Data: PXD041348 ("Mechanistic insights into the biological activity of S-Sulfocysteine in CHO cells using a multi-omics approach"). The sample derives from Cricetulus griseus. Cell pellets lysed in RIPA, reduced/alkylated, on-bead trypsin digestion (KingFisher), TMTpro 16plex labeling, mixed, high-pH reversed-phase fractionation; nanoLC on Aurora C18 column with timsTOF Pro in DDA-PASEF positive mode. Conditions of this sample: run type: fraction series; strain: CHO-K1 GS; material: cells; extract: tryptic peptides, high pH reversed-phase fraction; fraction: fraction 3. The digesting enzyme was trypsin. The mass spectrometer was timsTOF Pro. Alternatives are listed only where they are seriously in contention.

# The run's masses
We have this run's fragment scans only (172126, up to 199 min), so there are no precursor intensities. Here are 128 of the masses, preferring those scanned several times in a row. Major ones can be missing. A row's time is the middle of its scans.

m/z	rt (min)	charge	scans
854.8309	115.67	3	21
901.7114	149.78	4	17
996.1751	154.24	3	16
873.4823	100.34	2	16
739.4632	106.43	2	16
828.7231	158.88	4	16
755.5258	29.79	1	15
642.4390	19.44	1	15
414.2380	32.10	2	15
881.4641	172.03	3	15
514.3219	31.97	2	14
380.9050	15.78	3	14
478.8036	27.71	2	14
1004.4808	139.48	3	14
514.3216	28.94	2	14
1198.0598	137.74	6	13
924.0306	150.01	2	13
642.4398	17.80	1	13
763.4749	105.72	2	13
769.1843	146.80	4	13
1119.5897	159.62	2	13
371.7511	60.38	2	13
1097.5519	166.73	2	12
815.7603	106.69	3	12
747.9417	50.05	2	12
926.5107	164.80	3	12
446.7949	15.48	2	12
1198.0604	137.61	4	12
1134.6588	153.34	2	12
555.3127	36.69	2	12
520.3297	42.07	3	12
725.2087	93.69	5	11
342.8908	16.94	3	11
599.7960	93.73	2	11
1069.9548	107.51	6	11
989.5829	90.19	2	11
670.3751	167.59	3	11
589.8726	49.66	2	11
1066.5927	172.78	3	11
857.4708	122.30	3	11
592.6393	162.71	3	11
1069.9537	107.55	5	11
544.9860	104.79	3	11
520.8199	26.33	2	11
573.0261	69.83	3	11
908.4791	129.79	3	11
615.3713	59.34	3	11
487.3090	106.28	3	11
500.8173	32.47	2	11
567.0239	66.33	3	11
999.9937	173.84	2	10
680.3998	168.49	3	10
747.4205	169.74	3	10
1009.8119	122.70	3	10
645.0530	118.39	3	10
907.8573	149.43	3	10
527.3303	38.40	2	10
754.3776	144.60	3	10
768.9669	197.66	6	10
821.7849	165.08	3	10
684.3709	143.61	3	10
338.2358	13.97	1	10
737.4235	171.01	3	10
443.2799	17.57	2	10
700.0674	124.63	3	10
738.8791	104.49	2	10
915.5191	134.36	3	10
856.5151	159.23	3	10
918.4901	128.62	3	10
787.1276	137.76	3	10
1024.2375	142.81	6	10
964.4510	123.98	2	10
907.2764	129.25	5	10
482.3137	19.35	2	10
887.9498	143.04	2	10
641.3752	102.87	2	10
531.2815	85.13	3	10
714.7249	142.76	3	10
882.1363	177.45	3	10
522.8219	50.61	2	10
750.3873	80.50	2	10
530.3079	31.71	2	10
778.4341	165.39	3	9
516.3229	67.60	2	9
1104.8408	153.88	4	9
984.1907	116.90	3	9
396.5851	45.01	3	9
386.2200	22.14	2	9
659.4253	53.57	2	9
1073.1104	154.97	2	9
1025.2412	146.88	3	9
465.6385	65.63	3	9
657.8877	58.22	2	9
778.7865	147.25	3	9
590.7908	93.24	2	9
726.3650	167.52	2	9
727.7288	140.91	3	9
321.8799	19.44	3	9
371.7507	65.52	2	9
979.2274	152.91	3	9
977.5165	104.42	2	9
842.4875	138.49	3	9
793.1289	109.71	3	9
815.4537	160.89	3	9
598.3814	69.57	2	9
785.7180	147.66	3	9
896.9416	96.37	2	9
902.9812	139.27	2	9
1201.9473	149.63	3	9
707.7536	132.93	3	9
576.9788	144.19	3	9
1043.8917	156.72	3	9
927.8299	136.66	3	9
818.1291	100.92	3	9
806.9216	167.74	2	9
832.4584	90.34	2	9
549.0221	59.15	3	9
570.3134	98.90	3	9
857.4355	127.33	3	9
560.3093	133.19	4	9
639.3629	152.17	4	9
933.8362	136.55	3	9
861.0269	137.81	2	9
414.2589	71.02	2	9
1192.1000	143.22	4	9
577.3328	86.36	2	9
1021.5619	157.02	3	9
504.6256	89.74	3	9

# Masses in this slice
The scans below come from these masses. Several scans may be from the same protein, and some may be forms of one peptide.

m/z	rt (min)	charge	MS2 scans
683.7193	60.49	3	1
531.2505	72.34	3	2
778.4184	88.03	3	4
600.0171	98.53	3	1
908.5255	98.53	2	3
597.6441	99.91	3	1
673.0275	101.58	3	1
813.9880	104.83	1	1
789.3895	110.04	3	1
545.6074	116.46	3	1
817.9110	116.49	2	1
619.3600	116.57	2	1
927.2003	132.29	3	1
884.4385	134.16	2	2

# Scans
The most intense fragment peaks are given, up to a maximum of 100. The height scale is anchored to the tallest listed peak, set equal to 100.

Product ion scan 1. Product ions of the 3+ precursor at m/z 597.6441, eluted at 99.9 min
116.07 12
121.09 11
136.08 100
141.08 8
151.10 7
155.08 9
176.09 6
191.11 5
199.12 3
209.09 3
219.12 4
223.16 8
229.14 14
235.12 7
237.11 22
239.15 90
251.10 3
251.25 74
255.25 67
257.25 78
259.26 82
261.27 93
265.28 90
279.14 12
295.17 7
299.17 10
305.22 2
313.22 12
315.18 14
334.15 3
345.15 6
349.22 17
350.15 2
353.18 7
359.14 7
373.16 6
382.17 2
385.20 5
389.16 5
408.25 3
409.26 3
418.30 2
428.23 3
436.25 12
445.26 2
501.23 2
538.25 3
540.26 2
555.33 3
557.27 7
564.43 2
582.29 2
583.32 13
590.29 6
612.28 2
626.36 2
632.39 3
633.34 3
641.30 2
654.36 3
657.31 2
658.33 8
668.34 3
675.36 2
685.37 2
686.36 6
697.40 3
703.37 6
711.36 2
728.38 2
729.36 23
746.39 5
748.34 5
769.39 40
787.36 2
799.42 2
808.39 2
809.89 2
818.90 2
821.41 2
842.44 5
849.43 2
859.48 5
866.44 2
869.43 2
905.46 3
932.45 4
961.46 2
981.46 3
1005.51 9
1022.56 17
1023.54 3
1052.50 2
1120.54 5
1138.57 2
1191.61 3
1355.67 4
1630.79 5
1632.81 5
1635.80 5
Likeliest peptide: (tmtpro)-MFADYLATENRR
Reliability: firm
Explained peaks: 136.08: imm Y | 769.39: b(4) | 729.36: y(6)-NH3 | 583.32: b(2) | 436.25: b(1) | 1005.51: y(8)-NH3 | 658.33: y(5)-NH3 | 557.27: y(4)-NH3 | 1120.54: y(9)-NH3 | 842.44: y(7)-NH3 | 859.48: y(7) | 746.39: y(6) | 932.45: b(5) | 1355.67: y(11) | 654.36: b(3) | 428.23: y(3)-NH3 | 555.33: a(2) | 305.22: intact tag | 728.38: y(6)-H2O | 626.36: a(3) | 675.36: y(5) | 445.26: y(3)

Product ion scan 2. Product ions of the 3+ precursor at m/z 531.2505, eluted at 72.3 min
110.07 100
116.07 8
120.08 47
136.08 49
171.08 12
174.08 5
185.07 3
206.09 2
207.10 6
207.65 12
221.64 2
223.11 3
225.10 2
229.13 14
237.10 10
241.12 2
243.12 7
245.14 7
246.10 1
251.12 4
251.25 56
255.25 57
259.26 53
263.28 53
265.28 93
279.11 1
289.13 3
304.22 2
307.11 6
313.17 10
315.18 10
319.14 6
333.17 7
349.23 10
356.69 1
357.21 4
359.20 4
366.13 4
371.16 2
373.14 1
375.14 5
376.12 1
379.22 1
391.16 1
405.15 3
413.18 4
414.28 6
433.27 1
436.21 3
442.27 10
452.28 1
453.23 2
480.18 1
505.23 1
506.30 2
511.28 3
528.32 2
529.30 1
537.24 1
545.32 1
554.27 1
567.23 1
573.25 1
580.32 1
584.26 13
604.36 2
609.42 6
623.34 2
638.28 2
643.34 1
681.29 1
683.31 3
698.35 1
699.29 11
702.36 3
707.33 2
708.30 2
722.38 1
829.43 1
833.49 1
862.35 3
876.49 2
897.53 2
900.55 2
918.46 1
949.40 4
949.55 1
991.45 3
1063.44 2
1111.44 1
Likeliest peptide: (tmtpro)-HSNSYDMFMR
Reliability: firm
Explained peaks: 110.07: imm H | 136.08: imm Y | 120.08: imm F | 584.26: y(4) | 699.29: y(5) | 313.17: b(3)-H2O++ | 442.27: b(1) | 414.28: a(1) | 366.13: internal SYD | 949.40: y(7) | 991.45: b(6)-NH3 | 862.35: y(6) | 436.21: y(3)-NH3 | 289.13: y(2)-NH3 | 453.23: y(3) | 1063.44: y(8) | 221.64: b(1)++ | 529.30: b(2) | 356.69: b(4)-H2O++ | 681.29: y(5)-H2O | 643.34: b(3) | 567.23: y(4)-NH3

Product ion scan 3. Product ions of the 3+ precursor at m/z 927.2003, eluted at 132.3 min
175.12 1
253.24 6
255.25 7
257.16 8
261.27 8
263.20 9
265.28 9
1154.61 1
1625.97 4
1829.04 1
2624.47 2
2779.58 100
Likeliest peptide: (tmtpro)-YGVVLDEIK(tmtpro)PSSAPELQAVR
Reliability: tentative
Explained peaks: 2779.58: p | 257.16: y(2)-NH3 | 1625.97: b(9) | 175.12: y(1) | 1154.61: y(11) | 1829.04: y(14)

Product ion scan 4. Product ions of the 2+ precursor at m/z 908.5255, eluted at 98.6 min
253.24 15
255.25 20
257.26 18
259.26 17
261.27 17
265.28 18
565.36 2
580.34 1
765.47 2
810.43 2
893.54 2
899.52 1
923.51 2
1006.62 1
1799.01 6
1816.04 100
Likeliest peptide: (tmtpro)-FQTEIQTVNK(tmtpro)
Reliability: good
Explained peaks: 1816.04: p | 765.47: y(4) | 810.43: b(4) | 565.36: y(2) | 923.51: b(5) | 893.54: y(5) | 580.34: b(2) | 899.52: p-H2O++ | 1006.62: y(6)

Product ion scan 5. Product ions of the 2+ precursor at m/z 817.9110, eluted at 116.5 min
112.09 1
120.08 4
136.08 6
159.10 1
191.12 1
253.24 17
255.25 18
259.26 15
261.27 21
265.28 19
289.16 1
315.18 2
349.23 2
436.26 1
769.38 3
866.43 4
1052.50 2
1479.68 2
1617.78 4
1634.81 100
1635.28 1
Relative to scan 1, the neutral mass is about 156.10 Da lighter. Recurring here: that scan's b(1) and b(4). Shifted by that mass: that scan's y(3) to 289.16 (y(2) here).
Likeliest peptide: (tmtpro)-MFADYLATENR
Reliability: good
Explained peaks: 1634.81: p | 136.08: imm Y | 866.43: y(7) | 120.08: imm F | 769.38: b(4) | 1052.50: y(9) | 436.26: b(1) | 289.16: y(2) | 112.09: imm R-NH3

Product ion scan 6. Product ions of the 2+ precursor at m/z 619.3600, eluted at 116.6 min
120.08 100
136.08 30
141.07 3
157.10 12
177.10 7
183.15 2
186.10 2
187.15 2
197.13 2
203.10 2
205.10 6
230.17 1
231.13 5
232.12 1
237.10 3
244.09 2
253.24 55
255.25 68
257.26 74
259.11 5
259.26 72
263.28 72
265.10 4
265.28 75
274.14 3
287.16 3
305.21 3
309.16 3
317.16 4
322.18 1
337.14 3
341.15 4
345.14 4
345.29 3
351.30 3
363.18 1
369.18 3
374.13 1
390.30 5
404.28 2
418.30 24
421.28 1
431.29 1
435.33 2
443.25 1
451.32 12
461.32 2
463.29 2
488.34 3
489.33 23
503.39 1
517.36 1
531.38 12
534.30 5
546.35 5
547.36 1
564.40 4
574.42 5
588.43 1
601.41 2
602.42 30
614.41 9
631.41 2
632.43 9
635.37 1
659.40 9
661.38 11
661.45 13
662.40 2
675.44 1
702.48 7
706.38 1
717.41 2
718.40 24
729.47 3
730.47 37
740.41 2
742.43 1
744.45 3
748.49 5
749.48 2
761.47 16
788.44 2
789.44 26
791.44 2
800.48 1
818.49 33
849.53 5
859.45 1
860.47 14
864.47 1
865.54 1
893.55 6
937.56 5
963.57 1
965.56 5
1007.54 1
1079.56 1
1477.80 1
Likeliest peptide: (tmtpro)-LALQYAPSA
Reliability: tentative
Explained peaks: 730.47: b(4) | 602.42: b(3) | 136.08: imm Y | 418.30: b(1) | 489.33: b(2) | 702.48: a(4) | 893.55: b(5) | 390.30: a(1) | 574.42: a(3) | 305.21: intact tag | 274.14: y(3) | 865.54: a(5)

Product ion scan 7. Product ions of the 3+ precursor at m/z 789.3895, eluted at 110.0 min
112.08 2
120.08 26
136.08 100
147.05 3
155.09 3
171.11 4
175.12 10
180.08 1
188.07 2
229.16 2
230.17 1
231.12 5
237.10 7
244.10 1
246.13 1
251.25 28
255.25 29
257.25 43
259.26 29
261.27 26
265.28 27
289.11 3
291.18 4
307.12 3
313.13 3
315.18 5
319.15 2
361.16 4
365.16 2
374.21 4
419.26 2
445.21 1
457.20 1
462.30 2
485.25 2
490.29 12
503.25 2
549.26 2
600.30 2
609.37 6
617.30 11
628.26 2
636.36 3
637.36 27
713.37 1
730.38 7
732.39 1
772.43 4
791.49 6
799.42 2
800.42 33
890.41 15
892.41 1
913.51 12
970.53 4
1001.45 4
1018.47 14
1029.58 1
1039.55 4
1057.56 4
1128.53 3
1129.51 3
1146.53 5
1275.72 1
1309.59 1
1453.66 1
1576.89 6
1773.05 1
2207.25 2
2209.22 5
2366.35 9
Likeliest peptide: (tmtpro)-NAFYIGSYQQC(cam)INEAQR
Reliability: firm
Explained peaks: 136.08: imm Y | 800.42: b(4) | 637.36: b(3) | 120.08: imm F | 890.41: y(7) | 1018.47: y(8) | 490.29: b(2) | 913.51: b(5) | 617.30: y(5) | 175.12: y(1) | 730.38: y(6) | 609.37: a(3) | 1146.53: y(9) | 1039.55: b(7)-H2O | 1001.45: y(8)-NH3 | 970.53: b(6) | 374.21: y(3) | 1057.56: b(7) | 772.43: a(4) | 1128.53: y(9)-H2O | 1129.51: y(9)-NH3 | 462.30: a(2) | 419.26: b(1) | 503.25: y(4) | 485.25: y(4)-H2O | 1453.66: y(12) | 1309.59: y(10)

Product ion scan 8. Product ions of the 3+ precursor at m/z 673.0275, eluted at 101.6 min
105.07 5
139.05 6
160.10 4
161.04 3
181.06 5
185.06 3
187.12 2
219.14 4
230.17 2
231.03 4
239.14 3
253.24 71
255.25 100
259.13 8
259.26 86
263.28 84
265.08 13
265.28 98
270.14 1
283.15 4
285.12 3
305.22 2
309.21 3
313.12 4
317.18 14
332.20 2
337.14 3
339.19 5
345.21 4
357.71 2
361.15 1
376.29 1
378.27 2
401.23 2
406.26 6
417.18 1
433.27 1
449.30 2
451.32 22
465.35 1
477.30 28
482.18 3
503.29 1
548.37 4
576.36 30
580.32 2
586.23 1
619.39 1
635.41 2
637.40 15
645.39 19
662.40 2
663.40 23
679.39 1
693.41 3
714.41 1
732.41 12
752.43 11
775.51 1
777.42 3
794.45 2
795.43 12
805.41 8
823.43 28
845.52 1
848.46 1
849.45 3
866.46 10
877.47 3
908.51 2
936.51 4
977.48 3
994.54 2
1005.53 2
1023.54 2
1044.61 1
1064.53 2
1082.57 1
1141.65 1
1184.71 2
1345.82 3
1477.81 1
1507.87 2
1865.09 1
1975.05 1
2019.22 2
Likeliest peptide: (tmtpro)-TAVSC(cam)LSQNDWK(tmtpro)
Reliability: firm
Explained peaks: 576.36: b(3) | 823.43: b(5) | 477.30: b(2) | 663.40: b(4) | 451.32: y(1) | 645.39: b(4)-H2O | 637.40: y(2) | 795.43: a(5) | 752.43: y(3) | 866.46: y(4) | 805.41: b(5)-H2O | 406.26: b(1) | 936.51: b(6) | 548.37: a(3) | 849.45: y(4)-NH3 | 449.30: a(2) | 994.54: y(5) | 1005.53: b(7)-H2O | 1064.53: y(6)-NH3 | 908.51: a(6) | 1023.54: b(7) | 378.27: a(1) | 361.15: internal SC(cam)L | 848.46: y(4)-H2O

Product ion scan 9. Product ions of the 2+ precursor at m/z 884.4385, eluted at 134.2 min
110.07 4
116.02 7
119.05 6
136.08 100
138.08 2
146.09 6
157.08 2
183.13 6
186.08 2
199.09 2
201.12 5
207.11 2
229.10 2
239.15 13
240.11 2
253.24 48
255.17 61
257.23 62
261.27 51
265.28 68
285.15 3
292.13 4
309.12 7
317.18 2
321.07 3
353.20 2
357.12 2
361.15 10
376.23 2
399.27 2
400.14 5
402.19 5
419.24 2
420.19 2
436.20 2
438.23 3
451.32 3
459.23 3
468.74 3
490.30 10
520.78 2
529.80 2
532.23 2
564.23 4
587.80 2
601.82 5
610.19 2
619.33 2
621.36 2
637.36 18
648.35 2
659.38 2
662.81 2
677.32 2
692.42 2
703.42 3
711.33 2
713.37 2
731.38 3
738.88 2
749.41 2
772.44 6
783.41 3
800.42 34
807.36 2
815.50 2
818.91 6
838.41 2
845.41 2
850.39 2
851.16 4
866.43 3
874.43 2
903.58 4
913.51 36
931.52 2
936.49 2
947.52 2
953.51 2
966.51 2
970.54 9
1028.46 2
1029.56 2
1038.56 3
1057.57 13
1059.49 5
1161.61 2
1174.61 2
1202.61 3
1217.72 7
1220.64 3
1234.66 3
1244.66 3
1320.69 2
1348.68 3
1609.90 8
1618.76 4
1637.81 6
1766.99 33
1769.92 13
Relative to scan 7, this peptide measures about 598.28 Da lighter. Shared peaks include scan 7's b(2), b(3), b(4), b(5), b(6) and b(7). Moved by the same mass: scan 7's y(7) to 292.13 (y(2) here), y(8) to 420.19 (y(3) here).
Likeliest peptide: (tmtpro)-NAFYIGSYQQC(cam)I
Reliability: firm
Explained peaks: 136.08: imm Y | 913.51: b(5) | 800.42: b(4) | 637.36: b(3) | 1057.57: b(7) | 490.30: b(2) | 970.54: b(6) | 1618.76: b(11)-H2O | 292.13: y(2) | 1202.61: b(8)-H2O | 783.41: b(4)-NH3 | 1348.68: b(9) | 1220.64: b(8) | 953.51: b(6)-NH3 | 711.33: y(5) | 420.19: y(3) | 1320.69: a(9)

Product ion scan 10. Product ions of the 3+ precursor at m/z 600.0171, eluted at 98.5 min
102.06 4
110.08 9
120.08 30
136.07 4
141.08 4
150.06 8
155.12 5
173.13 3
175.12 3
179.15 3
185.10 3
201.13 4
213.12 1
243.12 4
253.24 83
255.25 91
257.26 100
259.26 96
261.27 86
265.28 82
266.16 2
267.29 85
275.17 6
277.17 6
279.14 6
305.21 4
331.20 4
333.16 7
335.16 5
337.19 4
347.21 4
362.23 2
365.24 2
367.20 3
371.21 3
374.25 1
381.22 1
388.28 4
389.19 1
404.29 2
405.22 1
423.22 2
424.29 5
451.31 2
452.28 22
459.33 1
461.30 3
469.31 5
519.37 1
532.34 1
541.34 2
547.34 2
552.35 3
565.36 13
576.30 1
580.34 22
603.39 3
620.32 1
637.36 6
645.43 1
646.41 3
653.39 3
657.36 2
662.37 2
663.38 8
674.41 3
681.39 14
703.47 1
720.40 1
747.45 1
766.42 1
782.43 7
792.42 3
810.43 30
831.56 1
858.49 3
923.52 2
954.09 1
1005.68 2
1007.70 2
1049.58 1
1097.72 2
Likeliest peptide: none found

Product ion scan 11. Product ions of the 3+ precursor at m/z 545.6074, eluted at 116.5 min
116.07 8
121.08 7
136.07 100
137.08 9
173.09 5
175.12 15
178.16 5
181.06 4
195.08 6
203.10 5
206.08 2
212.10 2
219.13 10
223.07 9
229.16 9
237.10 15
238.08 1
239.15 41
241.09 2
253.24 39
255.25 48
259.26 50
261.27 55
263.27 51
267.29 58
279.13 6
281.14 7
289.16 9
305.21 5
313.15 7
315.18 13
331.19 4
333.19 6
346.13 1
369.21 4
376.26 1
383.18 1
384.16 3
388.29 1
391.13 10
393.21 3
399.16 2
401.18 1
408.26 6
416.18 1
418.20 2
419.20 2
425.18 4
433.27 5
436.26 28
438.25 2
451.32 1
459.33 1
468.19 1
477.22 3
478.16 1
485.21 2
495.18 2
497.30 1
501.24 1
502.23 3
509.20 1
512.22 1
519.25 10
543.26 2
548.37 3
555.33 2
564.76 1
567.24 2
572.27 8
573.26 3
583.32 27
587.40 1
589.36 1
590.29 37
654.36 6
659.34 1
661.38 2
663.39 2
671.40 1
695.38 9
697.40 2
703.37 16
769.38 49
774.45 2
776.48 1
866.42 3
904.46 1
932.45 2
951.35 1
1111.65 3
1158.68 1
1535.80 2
The same neutral mass as scan 5, at another charge and at about the same time. Shared peaks include that scan's b(1), b(4), y(2) and y(7).
Likeliest peptide: (tmtpro)-MFADYLATENR
Reliability: firm
Explained peaks: 136.07: imm Y | 769.38: b(4) | 590.29: y(5) | 436.26: b(1) | 583.32: b(2) | 703.37: y(6) | 175.12: y(1) | 519.25: y(4) | 137.08: imm Y M+1 | 289.16: y(2) | 572.27: y(5)-H2O | 654.36: b(3) | 408.26: a(1) | 305.21: intact tag | 866.42: y(7) | 573.26: y(5)-NH3 | 502.23: y(4)-NH3 | 418.20: y(3) | 932.45: b(5) | 555.33: a(2) | 401.18: y(3)-NH3 | 501.24: y(4)-H2O | 416.18: internal ATEN | 904.46: a(5)

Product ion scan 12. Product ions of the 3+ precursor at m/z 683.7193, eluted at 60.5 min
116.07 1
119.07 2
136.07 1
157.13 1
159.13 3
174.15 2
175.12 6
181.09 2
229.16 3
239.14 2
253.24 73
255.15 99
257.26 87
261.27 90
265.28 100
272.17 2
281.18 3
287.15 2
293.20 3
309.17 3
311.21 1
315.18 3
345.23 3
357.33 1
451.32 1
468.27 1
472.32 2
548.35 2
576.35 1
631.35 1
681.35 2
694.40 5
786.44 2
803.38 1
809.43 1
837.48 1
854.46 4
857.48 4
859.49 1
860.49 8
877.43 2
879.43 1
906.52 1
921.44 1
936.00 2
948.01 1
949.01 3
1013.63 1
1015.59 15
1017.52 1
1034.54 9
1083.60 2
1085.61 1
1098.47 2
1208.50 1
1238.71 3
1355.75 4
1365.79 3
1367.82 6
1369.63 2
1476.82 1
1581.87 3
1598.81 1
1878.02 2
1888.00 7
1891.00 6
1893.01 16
Likeliest peptide: (tmtpro)-YK(tmtpro)DPQDENK(tmtpro)
Reliability: good
Explained peaks: 1015.59: b(3) | 1034.54: y(6) | 694.40: y(3) | 1355.75: b(6) | 1581.87: y(8) | 468.27: b(1) | 1017.52: y(6)-NH3 | 809.43: y(4) | 1598.81: b(8) | 136.07: imm Y | 451.32: y(1)

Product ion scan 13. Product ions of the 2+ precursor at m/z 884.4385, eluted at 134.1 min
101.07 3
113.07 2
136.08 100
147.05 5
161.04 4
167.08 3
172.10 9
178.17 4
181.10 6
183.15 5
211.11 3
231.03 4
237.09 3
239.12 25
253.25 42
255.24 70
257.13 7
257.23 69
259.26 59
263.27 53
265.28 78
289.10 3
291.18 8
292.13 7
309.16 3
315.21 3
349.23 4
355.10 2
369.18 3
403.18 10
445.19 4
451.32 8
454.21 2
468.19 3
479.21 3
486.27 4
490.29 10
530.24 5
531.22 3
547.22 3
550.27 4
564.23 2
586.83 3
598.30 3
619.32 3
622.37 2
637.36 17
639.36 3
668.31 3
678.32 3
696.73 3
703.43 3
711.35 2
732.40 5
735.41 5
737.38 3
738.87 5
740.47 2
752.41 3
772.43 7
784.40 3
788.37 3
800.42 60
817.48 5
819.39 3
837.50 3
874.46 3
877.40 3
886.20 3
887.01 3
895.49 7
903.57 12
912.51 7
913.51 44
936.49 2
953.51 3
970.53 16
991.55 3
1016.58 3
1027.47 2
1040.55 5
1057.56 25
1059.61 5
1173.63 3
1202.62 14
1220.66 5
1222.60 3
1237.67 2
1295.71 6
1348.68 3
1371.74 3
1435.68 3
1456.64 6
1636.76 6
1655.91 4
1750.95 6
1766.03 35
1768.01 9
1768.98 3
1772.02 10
Same precursor as scan 9 and at about the same time. Recurring here: that scan's b(2), b(3), b(4), b(5), b(6), b(7), b(9) and y(2).
Likeliest peptide: (tmtpro)-NAFYIGSYQQC(cam)I
Reliability: firm
Explained peaks: 136.08: imm Y | 800.42: b(4) | 913.51: b(5) | 1057.56: b(7) | 637.36: b(3) | 970.53: b(6) | 1202.62: b(8)-H2O | 490.29: b(2) | 772.43: a(4) | 895.49: b(5)-H2O | 292.13: y(2) | 1636.76: b(11) | 531.22: y(4)-NH3 | 1348.68: b(9) | 101.07: imm Q

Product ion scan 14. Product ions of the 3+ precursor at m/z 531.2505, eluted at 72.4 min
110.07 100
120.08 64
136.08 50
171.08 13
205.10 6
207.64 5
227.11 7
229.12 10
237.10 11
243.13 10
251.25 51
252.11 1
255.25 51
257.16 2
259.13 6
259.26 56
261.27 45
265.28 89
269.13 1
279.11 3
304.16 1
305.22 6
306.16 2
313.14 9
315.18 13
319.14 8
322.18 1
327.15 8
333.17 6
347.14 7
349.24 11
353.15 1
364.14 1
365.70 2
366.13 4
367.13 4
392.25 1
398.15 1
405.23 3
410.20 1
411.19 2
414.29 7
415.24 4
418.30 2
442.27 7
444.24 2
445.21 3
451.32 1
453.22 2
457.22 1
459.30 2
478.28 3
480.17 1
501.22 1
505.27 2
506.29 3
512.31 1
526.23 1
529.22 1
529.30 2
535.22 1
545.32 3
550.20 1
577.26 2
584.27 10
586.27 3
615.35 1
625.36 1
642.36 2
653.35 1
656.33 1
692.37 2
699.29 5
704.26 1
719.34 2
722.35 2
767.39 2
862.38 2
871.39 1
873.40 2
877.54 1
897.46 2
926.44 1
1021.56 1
Same precursor as scan 2 and at about the same time. Recurring here: that scan's b(1), b(2), y(4) and y(5).
Likeliest peptide: (tmtpro)-HSNSYDMFMR
Reliability: firm
Explained peaks: 110.07: imm H | 120.08: imm F | 136.08: imm Y | 584.27: y(4) | 442.27: b(1) | 414.29: a(1) | 305.22: intact tag | 699.29: y(5) | 529.30: b(2) | 365.70: b(4)++ | 306.16: y(2) | 453.22: y(3) | 322.18: b(3)++ | 615.35: a(3) | 480.17: internal NSYD

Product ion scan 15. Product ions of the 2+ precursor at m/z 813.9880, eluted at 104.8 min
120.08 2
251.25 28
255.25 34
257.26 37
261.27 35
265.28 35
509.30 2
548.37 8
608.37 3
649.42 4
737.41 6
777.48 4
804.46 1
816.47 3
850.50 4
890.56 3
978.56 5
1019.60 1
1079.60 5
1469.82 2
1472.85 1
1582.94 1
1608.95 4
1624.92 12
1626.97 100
Likeliest peptide: (tmtpro)-GFVEIQTPK(tmtpro)
Reliability: good
Explained peaks: 1626.97: p | 548.37: y(2) | 737.41: b(4) | 1079.60: b(7) | 978.56: b(6) | 777.48: y(4) | 850.50: b(5) | 649.42: y(3) | 608.37: b(3) | 890.56: y(5) | 120.08: imm F | 509.30: b(2) | 1019.60: y(6)

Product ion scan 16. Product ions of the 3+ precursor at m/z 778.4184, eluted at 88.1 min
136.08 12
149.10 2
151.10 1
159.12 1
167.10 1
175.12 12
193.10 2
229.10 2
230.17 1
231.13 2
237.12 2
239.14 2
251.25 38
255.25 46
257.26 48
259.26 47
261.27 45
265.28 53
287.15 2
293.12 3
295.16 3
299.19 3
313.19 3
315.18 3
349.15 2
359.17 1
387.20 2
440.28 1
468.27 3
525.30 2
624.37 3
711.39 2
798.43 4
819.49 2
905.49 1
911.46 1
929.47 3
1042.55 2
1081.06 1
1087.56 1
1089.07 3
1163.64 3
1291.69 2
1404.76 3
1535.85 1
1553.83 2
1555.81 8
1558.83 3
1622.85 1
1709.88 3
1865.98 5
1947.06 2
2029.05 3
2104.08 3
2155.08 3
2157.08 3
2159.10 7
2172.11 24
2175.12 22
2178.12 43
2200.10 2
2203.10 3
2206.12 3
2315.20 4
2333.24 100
Likeliest peptide: (tmtpro)-YGVSSMIQSQEK(tmtpro)PDR
Reliability: good
Explained peaks: 2333.24: p | 136.08: imm Y | 175.12: y(1) | 2159.10: b(14) | 1865.98: y(14) | 798.43: b(5) | 929.47: b(6) | 624.37: b(3) | 1404.76: y(9) | 1709.88: y(12) | 1163.64: y(7) | 468.27: b(1) | 819.49: y(4) | 387.20: y(3) | 1291.69: y(8) | 1042.55: b(7) | 525.30: b(2) | 1947.06: b(12) | 711.39: b(4) | 1622.85: y(11) | 440.28: a(1) | 911.46: b(6)-H2O

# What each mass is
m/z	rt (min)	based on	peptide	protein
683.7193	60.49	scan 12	(tmtpro)-YK(tmtpro)DPQDENK(tmtpro)	DCN1-like protein (A0A061IRB8)
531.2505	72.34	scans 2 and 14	(tmtpro)-HSNSYDMFMR	Dars1
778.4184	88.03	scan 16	(tmtpro)-YGVSSMIQSQEK(tmtpro)PDR	Dars1
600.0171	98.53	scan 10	unlabelled	-
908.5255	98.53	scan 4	(tmtpro)-FQTEIQTVNK(tmtpro)	Dars1
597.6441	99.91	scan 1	(tmtpro)-MFADYLATENRR	COPE
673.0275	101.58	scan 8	(tmtpro)-TAVSC(cam)LSQNDWK(tmtpro)	DCN1-like protein (A0A061IRB8)
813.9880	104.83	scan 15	(tmtpro)-GFVEIQTPK(tmtpro)	Dars1
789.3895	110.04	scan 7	(tmtpro)-NAFYIGSYQQC(cam)INEAQR	COPE
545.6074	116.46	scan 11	(tmtpro)-MFADYLATENR	COPE
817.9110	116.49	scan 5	(tmtpro)-MFADYLATENR	COPE
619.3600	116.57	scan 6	(tmtpro)-LALQYAPSA (only a guess)	COPE, if the peptide is right
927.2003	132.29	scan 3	(tmtpro)-YGVVLDEIK(tmtpro)PSSAPELQAVR (uncertain)	COPE, if the peptide is right
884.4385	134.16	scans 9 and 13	(tmtpro)-NAFYIGSYQQC(cam)I	COPE

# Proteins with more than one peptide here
- Scans 1, 5, 7, 9, 11 and 13: 4 peptides of Coatomer subunit epsilon (COPE, Q60445). These scans cover residues 24-40 and 86-97 of its 308 residues. Scans 3 and 6 may belong here too.
- Scans 2, 4, 14, 15 and 16: 4 peptides of Aspartate--tRNA ligase, cytoplasmic (Dars1, A0A8C2N5R4). These scans cover residues 29-43, 214-222, 321-330 and 412-421 of its 501 residues.
- Scans 8 and 12: 2 peptides of DCN1-like protein (H671_1g1318, A0A061IRB8). These scans cover residues 29-40 and 76-84 of its 263 residues.